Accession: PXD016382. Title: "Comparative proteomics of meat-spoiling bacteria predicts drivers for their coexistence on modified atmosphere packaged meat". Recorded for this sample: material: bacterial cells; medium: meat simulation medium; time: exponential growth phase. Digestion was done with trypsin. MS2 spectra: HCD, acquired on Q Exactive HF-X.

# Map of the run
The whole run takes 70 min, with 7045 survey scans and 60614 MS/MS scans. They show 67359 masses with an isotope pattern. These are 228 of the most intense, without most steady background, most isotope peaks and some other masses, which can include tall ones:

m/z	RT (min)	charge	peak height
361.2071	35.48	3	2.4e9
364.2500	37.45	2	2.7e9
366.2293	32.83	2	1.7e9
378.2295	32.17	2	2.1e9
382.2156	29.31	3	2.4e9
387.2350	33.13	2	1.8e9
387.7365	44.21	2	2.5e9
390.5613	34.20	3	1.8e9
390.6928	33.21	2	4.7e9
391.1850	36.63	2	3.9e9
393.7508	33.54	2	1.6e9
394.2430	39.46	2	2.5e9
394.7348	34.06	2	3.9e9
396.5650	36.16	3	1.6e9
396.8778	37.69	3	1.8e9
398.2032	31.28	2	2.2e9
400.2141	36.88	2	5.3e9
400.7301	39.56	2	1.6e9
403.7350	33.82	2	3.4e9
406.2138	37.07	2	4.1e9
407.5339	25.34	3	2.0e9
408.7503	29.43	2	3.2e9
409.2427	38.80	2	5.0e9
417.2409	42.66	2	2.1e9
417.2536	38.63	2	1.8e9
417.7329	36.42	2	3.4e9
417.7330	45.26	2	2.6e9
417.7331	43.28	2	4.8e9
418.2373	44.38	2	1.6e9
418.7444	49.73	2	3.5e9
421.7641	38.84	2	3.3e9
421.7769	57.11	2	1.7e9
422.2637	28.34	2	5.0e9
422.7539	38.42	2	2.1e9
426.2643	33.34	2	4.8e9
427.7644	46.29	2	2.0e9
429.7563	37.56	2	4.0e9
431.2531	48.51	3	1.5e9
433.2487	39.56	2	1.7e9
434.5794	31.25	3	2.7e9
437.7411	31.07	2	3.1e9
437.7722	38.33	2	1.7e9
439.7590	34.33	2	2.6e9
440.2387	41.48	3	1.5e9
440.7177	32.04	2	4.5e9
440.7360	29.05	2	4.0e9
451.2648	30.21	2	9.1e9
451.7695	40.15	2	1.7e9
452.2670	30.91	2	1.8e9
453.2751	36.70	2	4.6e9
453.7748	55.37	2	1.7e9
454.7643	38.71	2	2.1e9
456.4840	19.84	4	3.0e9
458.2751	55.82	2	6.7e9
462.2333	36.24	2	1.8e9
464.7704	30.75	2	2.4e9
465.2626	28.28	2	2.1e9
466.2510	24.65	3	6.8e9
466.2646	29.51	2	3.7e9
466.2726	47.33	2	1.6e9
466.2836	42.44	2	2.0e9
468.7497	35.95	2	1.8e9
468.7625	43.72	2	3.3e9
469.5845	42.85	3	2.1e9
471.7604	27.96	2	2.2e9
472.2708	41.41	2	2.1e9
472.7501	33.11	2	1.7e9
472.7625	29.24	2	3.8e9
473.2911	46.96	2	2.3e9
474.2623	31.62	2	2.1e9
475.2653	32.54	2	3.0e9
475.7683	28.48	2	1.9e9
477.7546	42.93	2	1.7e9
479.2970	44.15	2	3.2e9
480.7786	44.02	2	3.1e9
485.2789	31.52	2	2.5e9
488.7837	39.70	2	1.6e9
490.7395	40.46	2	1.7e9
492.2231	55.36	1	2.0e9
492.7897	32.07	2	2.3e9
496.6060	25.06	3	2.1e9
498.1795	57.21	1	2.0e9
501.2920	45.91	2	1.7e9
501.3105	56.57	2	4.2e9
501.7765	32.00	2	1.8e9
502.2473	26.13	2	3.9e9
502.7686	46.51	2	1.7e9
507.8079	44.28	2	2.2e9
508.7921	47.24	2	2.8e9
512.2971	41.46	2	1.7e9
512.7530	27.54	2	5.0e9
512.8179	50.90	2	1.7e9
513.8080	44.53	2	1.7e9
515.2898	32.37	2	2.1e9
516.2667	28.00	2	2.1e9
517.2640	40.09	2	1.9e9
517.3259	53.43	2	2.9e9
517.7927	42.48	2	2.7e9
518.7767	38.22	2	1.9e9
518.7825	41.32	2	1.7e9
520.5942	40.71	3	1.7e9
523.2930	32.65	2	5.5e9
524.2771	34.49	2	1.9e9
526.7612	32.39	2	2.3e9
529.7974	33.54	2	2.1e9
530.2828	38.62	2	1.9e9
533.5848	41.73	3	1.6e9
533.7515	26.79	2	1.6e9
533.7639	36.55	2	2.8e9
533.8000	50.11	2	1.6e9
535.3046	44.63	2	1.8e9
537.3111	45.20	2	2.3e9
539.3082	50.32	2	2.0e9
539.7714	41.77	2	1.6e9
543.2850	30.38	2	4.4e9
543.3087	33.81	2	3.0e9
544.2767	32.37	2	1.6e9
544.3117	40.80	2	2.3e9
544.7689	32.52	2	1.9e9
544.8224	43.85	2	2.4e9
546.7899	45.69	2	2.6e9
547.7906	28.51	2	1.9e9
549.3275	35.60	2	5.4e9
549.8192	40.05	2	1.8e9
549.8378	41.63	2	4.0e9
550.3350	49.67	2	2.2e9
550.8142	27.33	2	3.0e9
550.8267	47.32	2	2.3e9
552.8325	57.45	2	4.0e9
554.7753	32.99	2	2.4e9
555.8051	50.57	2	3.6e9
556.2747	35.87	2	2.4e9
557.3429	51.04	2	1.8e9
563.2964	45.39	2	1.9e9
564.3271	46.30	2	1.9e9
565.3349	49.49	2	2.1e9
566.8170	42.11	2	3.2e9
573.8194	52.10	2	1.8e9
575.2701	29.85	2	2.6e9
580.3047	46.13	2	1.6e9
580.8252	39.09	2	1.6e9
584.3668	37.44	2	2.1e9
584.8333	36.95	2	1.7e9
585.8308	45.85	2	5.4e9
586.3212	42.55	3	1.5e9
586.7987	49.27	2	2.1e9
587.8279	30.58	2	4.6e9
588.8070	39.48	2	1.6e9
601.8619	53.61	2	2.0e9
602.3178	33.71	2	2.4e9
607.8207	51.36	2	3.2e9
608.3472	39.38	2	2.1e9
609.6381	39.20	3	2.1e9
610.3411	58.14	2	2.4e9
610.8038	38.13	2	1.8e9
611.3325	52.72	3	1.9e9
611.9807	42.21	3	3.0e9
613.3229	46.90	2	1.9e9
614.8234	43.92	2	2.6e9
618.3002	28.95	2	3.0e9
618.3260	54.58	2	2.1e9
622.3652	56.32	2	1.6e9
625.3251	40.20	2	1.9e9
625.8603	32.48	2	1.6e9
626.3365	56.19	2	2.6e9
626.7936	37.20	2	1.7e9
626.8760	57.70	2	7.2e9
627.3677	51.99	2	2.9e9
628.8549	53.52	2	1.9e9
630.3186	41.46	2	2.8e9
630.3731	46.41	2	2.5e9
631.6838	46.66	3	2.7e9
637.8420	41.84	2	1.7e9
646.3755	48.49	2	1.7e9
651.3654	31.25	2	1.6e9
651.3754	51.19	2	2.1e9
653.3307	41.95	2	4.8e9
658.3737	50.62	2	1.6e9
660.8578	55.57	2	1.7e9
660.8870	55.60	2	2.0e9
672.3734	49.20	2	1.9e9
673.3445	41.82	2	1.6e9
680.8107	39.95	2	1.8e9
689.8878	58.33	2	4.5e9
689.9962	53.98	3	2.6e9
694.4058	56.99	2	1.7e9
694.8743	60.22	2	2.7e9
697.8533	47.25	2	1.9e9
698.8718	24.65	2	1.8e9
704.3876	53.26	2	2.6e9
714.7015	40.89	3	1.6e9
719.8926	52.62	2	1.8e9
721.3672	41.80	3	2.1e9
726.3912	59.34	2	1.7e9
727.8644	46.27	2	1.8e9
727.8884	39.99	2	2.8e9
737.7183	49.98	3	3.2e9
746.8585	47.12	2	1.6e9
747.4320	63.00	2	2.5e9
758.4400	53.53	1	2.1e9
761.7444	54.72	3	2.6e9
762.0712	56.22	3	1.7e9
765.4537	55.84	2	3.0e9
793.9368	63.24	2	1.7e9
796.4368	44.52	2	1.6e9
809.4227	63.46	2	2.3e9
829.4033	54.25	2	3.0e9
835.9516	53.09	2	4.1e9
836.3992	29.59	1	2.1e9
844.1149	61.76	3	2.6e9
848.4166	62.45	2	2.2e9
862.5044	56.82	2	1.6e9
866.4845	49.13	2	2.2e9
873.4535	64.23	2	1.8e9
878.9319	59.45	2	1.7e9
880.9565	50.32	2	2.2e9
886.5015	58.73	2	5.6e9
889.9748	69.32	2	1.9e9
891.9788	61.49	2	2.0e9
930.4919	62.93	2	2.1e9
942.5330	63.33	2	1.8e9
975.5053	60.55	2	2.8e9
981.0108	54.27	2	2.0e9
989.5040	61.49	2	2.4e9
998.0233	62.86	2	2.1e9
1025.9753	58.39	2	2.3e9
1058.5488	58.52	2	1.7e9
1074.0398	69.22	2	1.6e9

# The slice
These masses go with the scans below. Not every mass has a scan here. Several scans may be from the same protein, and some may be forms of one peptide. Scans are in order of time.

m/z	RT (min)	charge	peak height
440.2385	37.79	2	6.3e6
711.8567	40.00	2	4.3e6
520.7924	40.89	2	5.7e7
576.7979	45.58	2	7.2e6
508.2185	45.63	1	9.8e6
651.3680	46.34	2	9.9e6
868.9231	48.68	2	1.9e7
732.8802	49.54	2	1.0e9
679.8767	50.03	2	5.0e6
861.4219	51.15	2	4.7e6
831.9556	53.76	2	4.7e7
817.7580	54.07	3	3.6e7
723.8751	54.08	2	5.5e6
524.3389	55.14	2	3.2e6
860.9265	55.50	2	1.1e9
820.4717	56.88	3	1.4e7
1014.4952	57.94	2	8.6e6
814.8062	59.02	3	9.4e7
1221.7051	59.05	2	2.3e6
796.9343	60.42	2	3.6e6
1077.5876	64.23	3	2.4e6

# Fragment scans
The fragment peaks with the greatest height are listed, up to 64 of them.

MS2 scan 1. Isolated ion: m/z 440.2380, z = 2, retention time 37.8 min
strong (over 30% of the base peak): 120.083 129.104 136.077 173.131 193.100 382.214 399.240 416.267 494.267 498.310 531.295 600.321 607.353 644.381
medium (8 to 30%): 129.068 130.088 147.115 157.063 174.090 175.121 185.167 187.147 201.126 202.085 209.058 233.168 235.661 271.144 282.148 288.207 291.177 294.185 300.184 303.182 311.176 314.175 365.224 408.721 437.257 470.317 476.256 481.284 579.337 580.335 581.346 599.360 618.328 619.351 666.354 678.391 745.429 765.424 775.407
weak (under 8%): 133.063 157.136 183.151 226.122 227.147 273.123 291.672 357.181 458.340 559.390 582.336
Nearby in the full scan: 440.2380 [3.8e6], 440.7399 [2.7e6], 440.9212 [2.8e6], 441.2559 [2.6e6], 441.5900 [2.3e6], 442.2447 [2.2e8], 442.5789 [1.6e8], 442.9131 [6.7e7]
Match: NSAIEAFK
Reliability: 99%
From: ATP synthase subunit alpha (atpA, A0A9Q3SWR0)
Annotated peaks: 129.104 (y1-H2O) | 120.083 (Imm-F) | 494.267 (y4) | 607.353 (y5) | 147.115 (y1) | 678.391 (y6) | 174.090 (a2) | 365.224 (y3) | 294.185 (y2) | 202.085 (b2) | 765.424 (y7) | 130.088 (y1-NH3) | 314.175 (AIE internal) | 476.256 (y4-H2O) | 273.123 (b3)

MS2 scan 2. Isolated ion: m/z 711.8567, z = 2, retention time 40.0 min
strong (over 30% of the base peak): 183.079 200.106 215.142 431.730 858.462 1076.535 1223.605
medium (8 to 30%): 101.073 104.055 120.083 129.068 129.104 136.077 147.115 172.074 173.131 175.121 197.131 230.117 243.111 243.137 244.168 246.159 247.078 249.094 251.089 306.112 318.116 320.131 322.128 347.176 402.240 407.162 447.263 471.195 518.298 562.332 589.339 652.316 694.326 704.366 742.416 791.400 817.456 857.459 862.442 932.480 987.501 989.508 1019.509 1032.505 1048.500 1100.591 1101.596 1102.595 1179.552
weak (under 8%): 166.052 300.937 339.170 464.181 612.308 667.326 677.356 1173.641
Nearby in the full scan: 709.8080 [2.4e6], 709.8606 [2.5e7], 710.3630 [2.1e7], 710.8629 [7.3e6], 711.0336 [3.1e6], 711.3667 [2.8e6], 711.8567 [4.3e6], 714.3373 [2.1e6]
Match: AQFGSDLDAATQAK
Reliability: 99%
From: ATP synthase subunit alpha (atpA, A0A9Q3SWR0)
Annotated peaks: 200.106 (b2) | 1223.605 (y12) | 1076.535 (y11) | 183.079 (b2-NH3) | 704.366 (y7) | 120.083 (Imm-F) | 589.339 (y6) | 447.263 (y4) | 932.480 (y9) | 147.115 (y1) | 817.456 (y8) | 1019.509 (y10) | 129.104 (y1-H2O) | 518.298 (y5) | 101.073 (Imm-Q) | 407.162 (FGSD internal) | 347.176 (b3) | 612.308 (y12(2+)) | 667.326 (y13-H2O(2+))

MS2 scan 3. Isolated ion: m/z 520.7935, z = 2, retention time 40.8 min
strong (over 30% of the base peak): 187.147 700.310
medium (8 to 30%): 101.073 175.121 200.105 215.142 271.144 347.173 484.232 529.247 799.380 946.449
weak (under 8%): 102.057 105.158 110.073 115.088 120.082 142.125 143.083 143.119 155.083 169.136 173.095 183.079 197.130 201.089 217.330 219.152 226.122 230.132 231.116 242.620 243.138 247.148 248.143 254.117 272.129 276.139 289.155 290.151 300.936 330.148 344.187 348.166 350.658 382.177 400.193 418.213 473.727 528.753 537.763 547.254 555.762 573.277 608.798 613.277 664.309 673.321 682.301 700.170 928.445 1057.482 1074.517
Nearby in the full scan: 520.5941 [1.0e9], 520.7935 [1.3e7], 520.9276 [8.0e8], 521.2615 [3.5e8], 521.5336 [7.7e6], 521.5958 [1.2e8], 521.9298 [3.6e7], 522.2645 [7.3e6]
Match: not identified

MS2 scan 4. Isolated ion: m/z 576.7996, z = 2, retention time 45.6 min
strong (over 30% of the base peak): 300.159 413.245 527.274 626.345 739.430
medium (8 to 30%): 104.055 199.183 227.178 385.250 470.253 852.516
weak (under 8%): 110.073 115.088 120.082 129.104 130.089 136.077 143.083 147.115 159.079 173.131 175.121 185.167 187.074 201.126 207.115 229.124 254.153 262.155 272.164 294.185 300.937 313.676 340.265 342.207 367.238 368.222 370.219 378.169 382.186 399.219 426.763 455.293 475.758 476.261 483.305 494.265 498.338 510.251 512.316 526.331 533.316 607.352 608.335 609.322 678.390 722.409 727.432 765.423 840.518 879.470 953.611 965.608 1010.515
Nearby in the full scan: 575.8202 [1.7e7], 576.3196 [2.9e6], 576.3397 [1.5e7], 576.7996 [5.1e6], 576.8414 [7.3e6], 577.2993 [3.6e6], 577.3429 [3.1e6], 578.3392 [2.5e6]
Against scan 1, the neutral mass is about 273.12 Da heavier. The peaks in common include scan 1's y1, y2, y4, y5, y6 and y7.
Match: AAMNSAIEAFK
Reliability: 90%
From: ATP synthase subunit alpha (atpA, A0A9Q3SWR0)
Annotated peaks: 104.055 (Imm-M) | 879.470 (y8) | 476.261 (y4-H2O) | 120.082 (Imm-F) | 147.115 (y1) | 765.423 (y7) | 115.088 (a2) | 129.104 (y1-H2O) | 143.083 (b2) | 678.390 (y6) | 1010.515 (y9) | 494.265 (y4) | 294.185 (y2) | 130.089 (y1-NH3) | 607.352 (y5)

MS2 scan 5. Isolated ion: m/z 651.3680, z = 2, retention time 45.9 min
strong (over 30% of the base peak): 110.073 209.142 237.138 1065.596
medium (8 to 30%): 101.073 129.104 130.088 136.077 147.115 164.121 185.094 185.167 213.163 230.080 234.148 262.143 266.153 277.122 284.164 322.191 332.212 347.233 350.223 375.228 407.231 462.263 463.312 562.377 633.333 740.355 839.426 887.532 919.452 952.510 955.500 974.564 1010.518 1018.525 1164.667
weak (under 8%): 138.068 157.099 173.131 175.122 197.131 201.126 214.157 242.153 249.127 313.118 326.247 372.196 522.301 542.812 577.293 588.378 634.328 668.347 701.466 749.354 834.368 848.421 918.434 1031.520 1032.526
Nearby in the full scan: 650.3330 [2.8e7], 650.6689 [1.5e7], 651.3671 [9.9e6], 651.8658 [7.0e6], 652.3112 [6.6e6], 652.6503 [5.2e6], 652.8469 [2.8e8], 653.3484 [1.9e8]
Match: HVLIVYDDLSK
Reliability: 99%
From: ATP synthase subunit alpha (atpA, A0A9Q3SWR0)
Annotated peaks: 209.142 (a2) | 237.138 (b2) | 1065.596 (y9) | 110.073 (Imm-H) | 332.212 (b3-H2O) | 147.115 (y1) | 234.148 (y2) | 129.104 (y1-H2O) | 350.223 (b3) | 839.426 (y7) | 952.510 (y8) | 130.088 (y1-NH3) | 136.077 (Imm-Y) | 740.355 (y6) | 1164.667 (y10) | 463.312 (b4) | 347.233 (y3) | 462.263 (y4) | 213.163 (VL internal) | 955.500 (b8) | 185.167 (VL-CO internal) | 562.377 (b5) | 201.126 (LS internal) | 326.247 (VLI internal) | 173.131 (LS-CO internal) | 577.293 (y5)

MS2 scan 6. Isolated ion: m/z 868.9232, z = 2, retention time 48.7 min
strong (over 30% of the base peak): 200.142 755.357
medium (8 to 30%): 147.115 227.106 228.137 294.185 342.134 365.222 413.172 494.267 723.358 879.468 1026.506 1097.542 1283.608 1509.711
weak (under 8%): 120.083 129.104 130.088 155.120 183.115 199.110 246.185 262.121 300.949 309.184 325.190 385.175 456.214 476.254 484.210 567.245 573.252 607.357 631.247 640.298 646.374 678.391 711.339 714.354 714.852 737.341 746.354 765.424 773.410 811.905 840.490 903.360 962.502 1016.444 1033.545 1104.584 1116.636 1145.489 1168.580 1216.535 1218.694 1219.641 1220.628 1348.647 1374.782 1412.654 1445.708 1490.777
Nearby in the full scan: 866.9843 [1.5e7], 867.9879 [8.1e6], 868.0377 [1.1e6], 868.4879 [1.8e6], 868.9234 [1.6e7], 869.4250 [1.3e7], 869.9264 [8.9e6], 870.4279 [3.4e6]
Against scan 4, the neutral mass is about 584.25 Da heavier. Recurring here: scan 4's y1, y2, y4, y5, y6, y7 and y8.
Match: NLPEDAAM(ox)NSAIEAFK
Reliability: 99%
From: ATP synthase subunit alpha (atpA, A0A9Q3SWR0)
Annotated peaks: 755.357 (y14(2+)) | 200.142 (a2) | 342.134 (PED internal) | 1509.711 (y14) | 227.106 (PE internal) | 723.358 (y14-CH4SO(2+)) | 1097.542 (y10) | 1283.608 (y12) | 228.137 (b2) | 494.267 (y4) | 365.222 (y3) | 1026.506 (y9) | 294.185 (y2) | 413.172 (PEDA internal) | 879.468 (y8) | 147.115 (y1) | 199.110 (PE-CO internal) | 746.354 (y14-H2O(2+)) | 1168.580 (y11) | 1445.708 (y14-CH4SO) | 484.210 (PEDAA internal) | 120.083 (Imm-F) | 765.424 (y7) | 1033.545 (y10-CH4SO) | 678.391 (y6) | 1412.654 (y13) | 607.357 (y5) | 325.190 (b3) | 631.247 (PEDAAM(ox) internal) | 811.905 (y15(2+)) | 129.104 (y1-H2O) | 962.502 (y9-CH4SO) | 130.088 (y1-NH3) | 1104.584 (y11-CH4SO) | 1348.647 (y13-CH4SO) | 476.254 (y4-H2O) | 711.339 (b7) | 640.298 (b6)

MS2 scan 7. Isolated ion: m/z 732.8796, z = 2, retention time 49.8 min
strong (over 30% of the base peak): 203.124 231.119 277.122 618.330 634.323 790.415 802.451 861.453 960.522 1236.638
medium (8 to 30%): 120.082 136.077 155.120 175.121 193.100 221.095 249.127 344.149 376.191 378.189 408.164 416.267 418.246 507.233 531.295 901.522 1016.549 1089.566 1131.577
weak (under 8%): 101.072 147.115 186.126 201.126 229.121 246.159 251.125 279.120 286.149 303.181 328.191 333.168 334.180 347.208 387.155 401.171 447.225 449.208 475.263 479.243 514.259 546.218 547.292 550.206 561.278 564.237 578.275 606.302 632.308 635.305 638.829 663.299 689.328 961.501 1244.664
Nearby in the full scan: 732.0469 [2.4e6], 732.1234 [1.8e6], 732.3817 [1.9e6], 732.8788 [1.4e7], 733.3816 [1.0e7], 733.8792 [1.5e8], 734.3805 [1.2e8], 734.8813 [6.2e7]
Match: GYIDDVAISDIQR
Reliability: 99%
From: ATP synthase subunit alpha (atpA, A0A9Q3SWR0)
Annotated peaks: 802.451 (y7) | 618.330 (y5) | 1131.577 (y10) | 221.095 (b2) | 193.100 (a2) | 901.522 (y8) | 1016.549 (y9) | 175.121 (y1) | 416.267 (y3) | 344.149 (IDD internal) | 136.077 (Imm-Y) | 531.295 (y4) | 334.180 (b3) | 1244.664 (y11) | 401.171 (DDVA internal) | 564.237 (b5) | 303.181 (y2) | 449.208 (b4) | 101.072 (Imm-Q)
Another precursor seems to contribute: VMFEVAGVSEATAR (2+), giving 231.119 (b2) | 246.159 (y2) | 347.208 (y3) | 378.189 (b3) | 418.246 (y4) | 507.233 (b4) | 547.292 (y5) | 606.302 (b5) | 634.323 (y6) | 790.415 (y8) | 861.453 (y9) | 960.522 (y10) | 1089.566 (y11) | 1236.638 (y12)

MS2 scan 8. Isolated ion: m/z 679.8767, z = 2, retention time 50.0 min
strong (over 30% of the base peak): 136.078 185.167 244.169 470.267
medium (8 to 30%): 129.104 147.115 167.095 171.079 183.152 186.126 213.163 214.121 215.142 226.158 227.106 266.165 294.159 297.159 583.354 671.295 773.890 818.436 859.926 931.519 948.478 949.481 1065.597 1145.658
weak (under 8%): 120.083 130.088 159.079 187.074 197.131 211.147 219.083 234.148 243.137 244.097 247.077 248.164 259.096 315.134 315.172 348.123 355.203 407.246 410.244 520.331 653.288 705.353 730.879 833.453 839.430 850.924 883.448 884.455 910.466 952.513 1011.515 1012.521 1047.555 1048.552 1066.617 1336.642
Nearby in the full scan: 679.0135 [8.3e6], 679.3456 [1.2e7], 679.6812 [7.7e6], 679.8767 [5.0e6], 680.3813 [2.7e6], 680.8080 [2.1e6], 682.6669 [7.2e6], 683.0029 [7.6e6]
Match: (cam)-HVLIVYDDLSK
Reliability: 40%
Competing matches: H(cam)VLIVYDDLSK (30%); something unlisted (30%)
Same sequence; the site is what is uncertain.
From: ATP synthase subunit alpha (atpA, A0A9Q3SWR0), if the peptide is right
Annotated peaks (best match): 136.078 (Imm-Y) | 266.165 (a2) | 167.095 (a1) | 294.159 (b2) | 1065.597 (y9) | 147.115 (y1) | 129.104 (y1-H2O) | 234.148 (y2) | 1012.521 (b8) | 130.088 (y1-NH3) | 407.246 (b3) | 839.430 (y7) | 952.513 (y8) | 520.331 (b4)

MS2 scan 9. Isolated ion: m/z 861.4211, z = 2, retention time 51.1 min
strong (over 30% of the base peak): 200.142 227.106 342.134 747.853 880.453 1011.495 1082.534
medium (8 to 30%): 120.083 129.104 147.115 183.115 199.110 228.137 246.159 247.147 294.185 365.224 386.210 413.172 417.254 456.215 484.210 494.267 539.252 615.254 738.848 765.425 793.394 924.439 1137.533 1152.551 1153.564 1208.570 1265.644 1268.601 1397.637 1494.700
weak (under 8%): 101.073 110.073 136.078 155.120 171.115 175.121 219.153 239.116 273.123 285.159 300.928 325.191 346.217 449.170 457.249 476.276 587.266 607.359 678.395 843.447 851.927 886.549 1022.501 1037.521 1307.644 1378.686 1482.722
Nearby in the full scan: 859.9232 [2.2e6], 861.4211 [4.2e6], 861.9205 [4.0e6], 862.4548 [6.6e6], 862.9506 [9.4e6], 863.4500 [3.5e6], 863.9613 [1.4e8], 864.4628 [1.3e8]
Relative to scan 6, the neutral mass is about 15.00 Da lighter. The peaks in common include scan 6's b3, y1, y2, y3, y4, y5, y6 and y7. Shifted by that mass: scan 6's y9 to 1011.495, y10 to 1082.534, y11 to 1153.564, y12 to 1268.601, y13 to 1397.637.
Match: NLPEDAAMN(deam)SAIEAFK
Reliability: 99%
From: ATP synthase subunit alpha (atpA, A0A9Q3SWR0)
Annotated peaks: 747.853 (y14(2+)) | 200.142 (a2) | 880.453 (y8) | 342.134 (PED internal) | 1011.495 (y9) | 1082.534 (y10) | 227.106 (PE internal) | 1494.700 (y14) | 765.425 (y7) | 484.210 (PEDAA internal) | 1268.601 (y12) | 413.172 (PEDA internal) | 1153.564 (y11) | 228.137 (b2) | 199.110 (PE-CO internal) | 494.267 (y4) | 147.115 (y1) | 365.224 (y3) | 120.083 (Imm-F) | 129.104 (y1-H2O) | 294.185 (y2) | 738.848 (y14-H2O(2+)) | 615.254 (PEDAAM internal) | 1397.637 (y13) | 678.395 (y6) | 325.191 (b3) | 607.359 (y5)

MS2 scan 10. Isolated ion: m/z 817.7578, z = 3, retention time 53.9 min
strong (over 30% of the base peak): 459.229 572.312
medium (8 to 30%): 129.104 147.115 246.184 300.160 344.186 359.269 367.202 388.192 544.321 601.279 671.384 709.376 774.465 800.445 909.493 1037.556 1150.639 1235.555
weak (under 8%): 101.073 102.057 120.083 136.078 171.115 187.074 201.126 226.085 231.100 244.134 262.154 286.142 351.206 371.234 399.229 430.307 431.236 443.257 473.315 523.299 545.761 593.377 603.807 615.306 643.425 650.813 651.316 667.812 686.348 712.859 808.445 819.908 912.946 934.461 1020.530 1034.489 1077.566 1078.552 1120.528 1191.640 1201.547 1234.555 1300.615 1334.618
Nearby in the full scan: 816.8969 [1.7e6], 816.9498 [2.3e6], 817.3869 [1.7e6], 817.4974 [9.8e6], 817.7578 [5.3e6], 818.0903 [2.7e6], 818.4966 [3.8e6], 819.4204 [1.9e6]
Match: DKIEEATNGDQVIQTVWGVGYK selected as M+1
Reliability: 90%
From: DNA-binding response regulator, OmpR family (C122C_0779, A0A9Q3SZC8) (or a close relative)
Annotated peaks: 709.376 (y6) | 1150.639 (y10) | 1037.556 (y9) | 909.493 (y8) | 147.115 (y1) | 129.104 (y1-H2O) | 367.202 (y3) | 601.279 (b11(2+)) | 523.299 (y5) | 808.445 (y7) | 136.078 (Imm-Y) | 1020.530 (y9-NH3) | 1201.547 (b11) | 651.316 (b12(2+) M+1) | 650.813 (b12(2+)) | 262.154 (y5(2+)) | 102.057 (Imm-E) | 615.306 (b5) | 101.073 (Imm-Q) | 1300.615 (b12) | 686.348 (b6) | 244.134 (b2)

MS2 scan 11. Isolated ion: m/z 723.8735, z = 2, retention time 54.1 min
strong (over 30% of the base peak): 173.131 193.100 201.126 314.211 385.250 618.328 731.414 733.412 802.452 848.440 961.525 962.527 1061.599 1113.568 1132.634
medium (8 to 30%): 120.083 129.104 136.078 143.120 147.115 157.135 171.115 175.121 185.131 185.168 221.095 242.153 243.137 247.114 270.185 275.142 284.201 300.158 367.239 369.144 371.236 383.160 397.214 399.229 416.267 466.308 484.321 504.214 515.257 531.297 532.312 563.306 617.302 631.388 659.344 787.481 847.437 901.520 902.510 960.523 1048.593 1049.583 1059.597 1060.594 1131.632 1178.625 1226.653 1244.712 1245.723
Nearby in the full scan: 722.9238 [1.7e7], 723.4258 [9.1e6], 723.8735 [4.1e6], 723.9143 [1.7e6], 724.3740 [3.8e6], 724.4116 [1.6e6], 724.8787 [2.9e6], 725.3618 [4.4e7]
Match: GYID(-h2o)DVAISDIQR
Reliability: 45%
Competing matches: GYIDD(-h2o)VAISDIQR (45%)
Same sequence; the site is what is uncertain.
From: ATP synthase subunit alpha (atpA, A0A9Q3SWR0)
Annotated peaks (best match): 802.452 (y7) | 618.328 (y5) | 193.100 (a2) | 731.414 (y6) | 1113.568 (y10) | 1226.653 (y11) | 175.121 (y1) | 221.095 (b2) | 136.078 (Imm-Y) | 901.520 (y8) | 416.267 (y3) | 284.201 (VAI internal) | 383.160 (D(-h2o)DVA internal) | 371.236 (VAIS internal) | 399.229 (DVAI internal) | 531.297 (y4)

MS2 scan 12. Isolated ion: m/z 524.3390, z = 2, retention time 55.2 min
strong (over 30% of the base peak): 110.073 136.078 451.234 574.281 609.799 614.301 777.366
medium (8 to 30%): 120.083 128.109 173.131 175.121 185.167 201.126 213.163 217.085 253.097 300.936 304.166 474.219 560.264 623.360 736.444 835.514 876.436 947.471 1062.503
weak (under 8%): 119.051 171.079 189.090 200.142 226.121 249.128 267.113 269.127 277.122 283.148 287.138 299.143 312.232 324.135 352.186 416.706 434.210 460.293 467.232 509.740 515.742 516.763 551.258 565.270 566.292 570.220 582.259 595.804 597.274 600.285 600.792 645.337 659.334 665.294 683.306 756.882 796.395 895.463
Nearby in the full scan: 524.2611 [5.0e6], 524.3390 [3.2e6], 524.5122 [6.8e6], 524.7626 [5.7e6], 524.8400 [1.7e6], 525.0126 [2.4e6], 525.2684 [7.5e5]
Match: VIVLYALTR
Reliability: 99%
From: ATP synthase subunit alpha (atpA, A0A9Q3SWR0)
Annotated peaks: 136.078 (Imm-Y) | 175.121 (y1) | 185.167 (a2) | 835.514 (y7) | 213.163 (b2) | 623.360 (y5) | 736.444 (y6) | 312.232 (b3) | 460.293 (y4)

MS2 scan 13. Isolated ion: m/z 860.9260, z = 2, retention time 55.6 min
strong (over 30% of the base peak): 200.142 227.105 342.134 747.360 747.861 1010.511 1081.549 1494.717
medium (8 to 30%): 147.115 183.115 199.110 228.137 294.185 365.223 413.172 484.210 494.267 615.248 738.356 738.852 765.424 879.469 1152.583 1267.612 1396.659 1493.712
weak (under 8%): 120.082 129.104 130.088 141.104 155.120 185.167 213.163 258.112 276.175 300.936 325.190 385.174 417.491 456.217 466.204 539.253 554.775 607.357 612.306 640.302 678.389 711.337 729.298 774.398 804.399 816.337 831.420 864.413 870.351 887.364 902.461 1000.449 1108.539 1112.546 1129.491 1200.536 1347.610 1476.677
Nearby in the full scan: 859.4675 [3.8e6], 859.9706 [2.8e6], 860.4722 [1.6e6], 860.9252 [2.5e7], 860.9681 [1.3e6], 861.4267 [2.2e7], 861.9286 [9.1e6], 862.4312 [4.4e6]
Compared with scan 9, the neutral mass is about 0.99 Da lighter. Recurring here: scan 9's b3, y1, y2, y3, y4, y5, y6 and y7. Shifted by that mass: that scan's y8 to 879.469, y9 to 1010.511, y10 to 1081.549, y11 to 1152.583, y12 to 1267.612.
Match: NLPEDAAMNSAIEAFK
Reliability: 99%
From: ATP synthase subunit alpha (atpA, A0A9Q3SWR0)
Annotated peaks: 200.142 (a2) | 747.861 (y14(2+) M+1) | 747.360 (y14(2+)) | 342.134 (PED internal) | 227.105 (PE internal) | 1010.511 (y9) | 1494.717 (y14 M+1) | 1081.549 (y10) | 1493.712 (y14) | 879.469 (y8) | 1267.612 (y12) | 413.172 (PEDA internal) | 199.110 (PE-CO internal) | 228.137 (b2) | 484.210 (PEDAA internal) | 494.267 (y4) | 1152.583 (y11) | 365.223 (y3) | 294.185 (y2) | 765.424 (y7) | 147.115 (y1) | 738.852 (y14-NH3(2+)) | 1396.659 (y13) | 738.356 (y14-H2O(2+)) | 615.248 (PEDAAM internal) | 325.190 (b3) | 607.357 (y5) | 120.082 (Imm-F) | 678.389 (y6) | 129.104 (y1-H2O) | 130.088 (y1-NH3) | 640.302 (b6) | 711.337 (b7) | 276.175 (y2-H2O) | 1476.677 (y14-NH3) | 258.112 (DAA internal) | 612.306 (a6)

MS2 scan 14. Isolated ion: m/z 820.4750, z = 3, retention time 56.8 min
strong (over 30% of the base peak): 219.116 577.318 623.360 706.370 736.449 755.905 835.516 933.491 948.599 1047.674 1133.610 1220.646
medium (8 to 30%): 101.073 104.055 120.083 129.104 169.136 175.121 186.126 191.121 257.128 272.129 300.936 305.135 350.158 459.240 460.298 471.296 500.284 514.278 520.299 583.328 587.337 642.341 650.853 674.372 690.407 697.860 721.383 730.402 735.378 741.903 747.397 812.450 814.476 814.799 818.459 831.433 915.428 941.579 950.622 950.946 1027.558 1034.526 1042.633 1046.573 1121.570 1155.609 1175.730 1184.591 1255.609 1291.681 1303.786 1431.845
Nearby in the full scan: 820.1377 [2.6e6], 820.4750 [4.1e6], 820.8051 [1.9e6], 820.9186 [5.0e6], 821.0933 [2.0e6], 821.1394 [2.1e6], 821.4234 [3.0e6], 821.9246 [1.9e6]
Against scan 12, the neutral mass is about 1411.74 Da heavier. The peaks in common include that scan's y1, y4, y5, y6 and y7.
Match: QPLHKPMPVQQQVIVLYALTR
Reliability: 90%
From: ATP synthase subunit alpha (atpA, A0A9Q3SWR0)
Annotated peaks: 948.599 (y8) | 835.516 (y7) | 736.449 (y6) | 1047.674 (y9) | 623.360 (y5) | 1175.730 (y10) | 587.337 (b5-NH3) | 459.240 (b4-NH3) | 460.298 (y4) | 101.073 (a1) | 1303.786 (y11) | 186.126 (y3-H2O(2+)) | 814.799 (precursor-NH3(3+)) | 175.121 (y1) | 104.055 (Imm-M) | 1431.845 (y12)

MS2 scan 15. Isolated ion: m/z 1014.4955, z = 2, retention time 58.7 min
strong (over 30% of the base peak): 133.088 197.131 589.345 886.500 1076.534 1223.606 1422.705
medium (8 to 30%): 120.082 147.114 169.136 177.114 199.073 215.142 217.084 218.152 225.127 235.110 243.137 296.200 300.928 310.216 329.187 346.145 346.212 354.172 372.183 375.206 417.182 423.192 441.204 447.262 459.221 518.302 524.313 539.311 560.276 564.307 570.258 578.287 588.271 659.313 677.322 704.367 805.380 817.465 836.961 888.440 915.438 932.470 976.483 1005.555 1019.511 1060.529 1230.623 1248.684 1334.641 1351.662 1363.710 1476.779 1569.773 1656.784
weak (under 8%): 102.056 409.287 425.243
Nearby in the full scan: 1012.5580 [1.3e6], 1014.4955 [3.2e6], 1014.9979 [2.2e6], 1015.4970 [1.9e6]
Relative to scan 2, the neutral mass is about 605.28 Da heavier. The peaks in common include scan 2's y4, y5, y6, y7, y9, y10, y11 and y12. Shifted by that mass: that scan's b2 to 805.380 (b7 here), y8 to 1422.705 (y14 here).
Match: ELESFAQFGSDLDAATQAK
Reliability: 99%
From: ATP synthase subunit alpha (atpA, A0A9Q3SWR0)
Annotated peaks: 1076.534 (y11) | 1223.606 (y12) | 1422.705 (y14) | 589.345 (y6) | 447.262 (y4) | 243.137 (b2) | 1334.641 (y13-NH3) | 1019.511 (y10) | 1351.662 (y13) | 441.204 (b4-H2O) | 588.271 (b5-H2O) | 215.142 (a2) | 518.302 (y5) | 225.127 (b2-H2O) | 372.183 (b3) | 659.313 (b6-H2O) | 704.367 (y7) | 329.187 (y3-NH3) | 932.470 (y9) | 354.172 (b3-H2O) | 218.152 (y2) | 120.082 (Imm-F) | 235.110 (SF internal) | 677.322 (b6) | 1569.773 (y15) | 346.212 (y3) | 217.084 (ES internal) | 147.114 (y1) | 199.073 (ES-H2O internal) | 805.380 (b7) | 102.056 (a1)

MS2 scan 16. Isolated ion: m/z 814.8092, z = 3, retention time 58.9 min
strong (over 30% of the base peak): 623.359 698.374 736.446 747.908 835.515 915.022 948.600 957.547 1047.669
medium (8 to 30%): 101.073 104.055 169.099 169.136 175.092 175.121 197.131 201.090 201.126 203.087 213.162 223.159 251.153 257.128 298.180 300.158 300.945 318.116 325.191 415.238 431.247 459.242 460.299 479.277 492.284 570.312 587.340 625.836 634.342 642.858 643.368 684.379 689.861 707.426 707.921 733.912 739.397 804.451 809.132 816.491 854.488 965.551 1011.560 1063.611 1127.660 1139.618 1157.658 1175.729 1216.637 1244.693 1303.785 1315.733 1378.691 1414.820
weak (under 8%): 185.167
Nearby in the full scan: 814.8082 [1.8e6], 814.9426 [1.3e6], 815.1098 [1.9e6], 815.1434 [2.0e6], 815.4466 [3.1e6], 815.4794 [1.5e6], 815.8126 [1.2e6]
Against scan 14, this peptide measures about 17.00 Da lighter. Shared peaks include that scan's y4, y5, y6, y7, y8, y9, y10 and y11.
Match: (pyro)-QPLHKPMPVQQQVIVLYALTR
Reliability: 99%
From: ATP synthase subunit alpha (atpA, A0A9Q3SWR0)
Annotated peaks: 948.600 (y8) | 835.515 (y7) | 698.374 (b12(2+)) | 736.446 (y6) | 1047.669 (y9) | 623.359 (y5) | 747.908 (b13(2+)) | 1175.729 (y10) | 587.340 (b5) | 169.136 (PV-CO internal) | 634.342 (b11(2+)) | 197.131 (PV internal) | 104.055 (Imm-M) | 459.242 (b4) | 689.861 (b12-NH3(2+)) | 1011.560 (b9) | 460.299 (y4) | 1303.785 (y11) | 804.451 (b14(2+)) | 570.312 (b10(2+)) | 1139.618 (b10) | 175.121 (y1) | 101.073 (Imm-Q) | 325.191 (PVQ internal) | 739.397 (b13-NH3(2+)) | 251.153 (LH internal) | 257.128 (QQ internal) | 223.159 (LH-CO internal) | 809.132 (precursor-NH3(3+)) | 431.247 (a4) | 707.921 (y12-NH3(2+)) | 707.426 (y12-H2O(2+)) | 213.162 (VI internal) | 1414.820 (y12-NH3) | 185.167 (VI-CO internal)

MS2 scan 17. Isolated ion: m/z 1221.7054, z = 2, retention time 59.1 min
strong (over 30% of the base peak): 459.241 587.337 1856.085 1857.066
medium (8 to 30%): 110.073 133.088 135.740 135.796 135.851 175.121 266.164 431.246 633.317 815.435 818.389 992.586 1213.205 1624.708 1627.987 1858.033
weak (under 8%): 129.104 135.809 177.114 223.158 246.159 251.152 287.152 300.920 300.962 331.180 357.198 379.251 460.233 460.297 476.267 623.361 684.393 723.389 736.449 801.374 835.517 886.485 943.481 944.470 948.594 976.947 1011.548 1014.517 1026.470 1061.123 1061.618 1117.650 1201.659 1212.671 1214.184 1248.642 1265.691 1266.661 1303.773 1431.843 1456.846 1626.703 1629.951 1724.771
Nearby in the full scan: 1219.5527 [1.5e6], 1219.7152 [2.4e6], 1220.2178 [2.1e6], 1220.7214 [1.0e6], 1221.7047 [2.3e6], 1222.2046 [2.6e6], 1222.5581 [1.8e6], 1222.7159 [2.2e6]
Same neutral mass as scan 16, at another charge and at about the same time. The peaks in common include that scan's b9, y1, y4, y5, y6, y7, y8 and y11.
Match: (pyro)-QPLHKPMPVQQQVIVLYALTR
Reliability: 99%
From: ATP synthase subunit alpha (atpA, A0A9Q3SWR0)
Annotated peaks: 587.337 (b5) | 1856.085 (y16) | 459.241 (b4) | 431.246 (a4) | 815.435 (b7) | 992.586 (y17(2+)) | 1627.987 (y14) | 110.073 (Imm-H) | 1213.205 (precursor-NH3(2+)) | 175.121 (y1) | 1061.618 (y18(2+) M+1) | 623.361 (y5) | 736.449 (y6) | 379.251 (LHK internal) | 1061.123 (y18(2+)) | 835.517 (y7) | 460.297 (y4) | 1431.843 (y12) | 1011.548 (b9) | 948.594 (y8) | 357.198 (KPM internal) | 1117.650 (y19(2+)) | 1212.671 (precursor-H2O(2+)) | 1303.773 (y11) | 684.393 (b6)

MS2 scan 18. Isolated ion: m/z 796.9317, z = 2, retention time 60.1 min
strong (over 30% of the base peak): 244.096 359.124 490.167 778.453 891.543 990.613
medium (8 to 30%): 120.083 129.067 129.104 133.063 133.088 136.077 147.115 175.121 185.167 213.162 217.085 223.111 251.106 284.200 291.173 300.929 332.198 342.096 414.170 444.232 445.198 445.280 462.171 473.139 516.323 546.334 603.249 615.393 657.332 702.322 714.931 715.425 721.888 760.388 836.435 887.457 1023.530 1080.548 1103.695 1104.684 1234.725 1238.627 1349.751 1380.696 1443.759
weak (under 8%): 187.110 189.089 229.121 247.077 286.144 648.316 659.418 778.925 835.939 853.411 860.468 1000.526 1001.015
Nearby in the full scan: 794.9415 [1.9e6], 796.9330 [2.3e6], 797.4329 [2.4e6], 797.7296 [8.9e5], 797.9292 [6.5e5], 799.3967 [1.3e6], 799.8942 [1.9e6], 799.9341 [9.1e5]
Match: DQDMIVIYVAIGQK
Reliability: 99%
From: ATP synthase subunit alpha (atpA, A0A9Q3SWR0)
Annotated peaks: 359.124 (b3) | 990.613 (y9) | 778.453 (y7) | 490.167 (b4) | 891.543 (y8) | 244.096 (b2) | 136.077 (Imm-Y) | 516.323 (y5) | 185.167 (IV-CO internal) | 1103.695 (y10) | 332.198 (y3) | 445.280 (y4) | 147.115 (y1) | 342.096 (b3-NH3) | 213.162 (IV internal) | 603.249 (b5) | 615.393 (y6) | 1349.751 (y12) | 129.104 (y1-H2O) | 284.200 (VAI internal) | 473.139 (b4-NH3) | 702.322 (b6) | 462.171 (a4) | 1234.725 (y11) | 247.077 (DM internal)

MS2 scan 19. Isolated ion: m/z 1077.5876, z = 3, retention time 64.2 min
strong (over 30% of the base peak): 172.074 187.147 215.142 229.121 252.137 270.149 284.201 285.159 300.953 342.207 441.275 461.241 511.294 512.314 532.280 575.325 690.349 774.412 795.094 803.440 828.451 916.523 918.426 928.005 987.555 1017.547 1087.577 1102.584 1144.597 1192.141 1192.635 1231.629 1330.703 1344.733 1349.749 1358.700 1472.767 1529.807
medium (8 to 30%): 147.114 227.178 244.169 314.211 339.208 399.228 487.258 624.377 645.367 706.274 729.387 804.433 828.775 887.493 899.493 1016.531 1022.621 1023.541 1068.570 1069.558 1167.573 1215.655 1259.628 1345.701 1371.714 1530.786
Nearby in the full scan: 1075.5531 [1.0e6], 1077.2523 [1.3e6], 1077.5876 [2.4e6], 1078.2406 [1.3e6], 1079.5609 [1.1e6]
Match: not identified

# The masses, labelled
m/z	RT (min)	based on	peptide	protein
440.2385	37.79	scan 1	NSAIEAFK	atpA
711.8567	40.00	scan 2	AQFGSDLDAATQAK	atpA
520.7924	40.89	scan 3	unknown	-
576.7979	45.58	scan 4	AAMNSAIEAFK	atpA
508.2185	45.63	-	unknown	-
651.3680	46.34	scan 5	HVLIVYDDLSK	atpA
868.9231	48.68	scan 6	NLPEDAAM(ox)NSAIEAFK	atpA
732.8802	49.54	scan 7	GYIDDVAISDIQR	atpA
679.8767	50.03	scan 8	(cam)-HVLIVYDDLSK (only a guess)	atpA, if the peptide is right
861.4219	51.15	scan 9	NLPEDAAMN(deam)SAIEAFK	atpA
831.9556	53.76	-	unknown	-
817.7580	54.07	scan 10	DKIEEATNGDQVIQTVWGVGYK selected as M+1	DNA-binding response regulator, OmpR family (A0A9Q3SZC8) (or a close relative)
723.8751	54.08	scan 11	GYID(-h2o)DVAISDIQR (site uncertain)	atpA
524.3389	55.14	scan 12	VIVLYALTR	atpA
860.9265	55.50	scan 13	NLPEDAAMNSAIEAFK	atpA
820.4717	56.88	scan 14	QPLHKPMPVQQQVIVLYALTR	atpA
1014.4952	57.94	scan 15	ELESFAQFGSDLDAATQAK	atpA
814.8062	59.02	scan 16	(pyro)-QPLHKPMPVQQQVIVLYALTR	atpA
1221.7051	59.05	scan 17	(pyro)-QPLHKPMPVQQQVIVLYALTR	atpA
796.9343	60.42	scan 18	DQDMIVIYVAIGQK	atpA
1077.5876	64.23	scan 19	unknown	-

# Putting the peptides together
- Scans 1, 2, 4, 5, 6, 7, 9, 11, 12, 13, 14, 15, 16, 17 and 18: 10 peptides of ATP synthase subunit alpha (atpA, A0A9Q3SWR0). These scans cover residues 188-201, 255-265, 391-409, 422-455 and 480-495 of its 504 residues. Scan 8 may belong here too.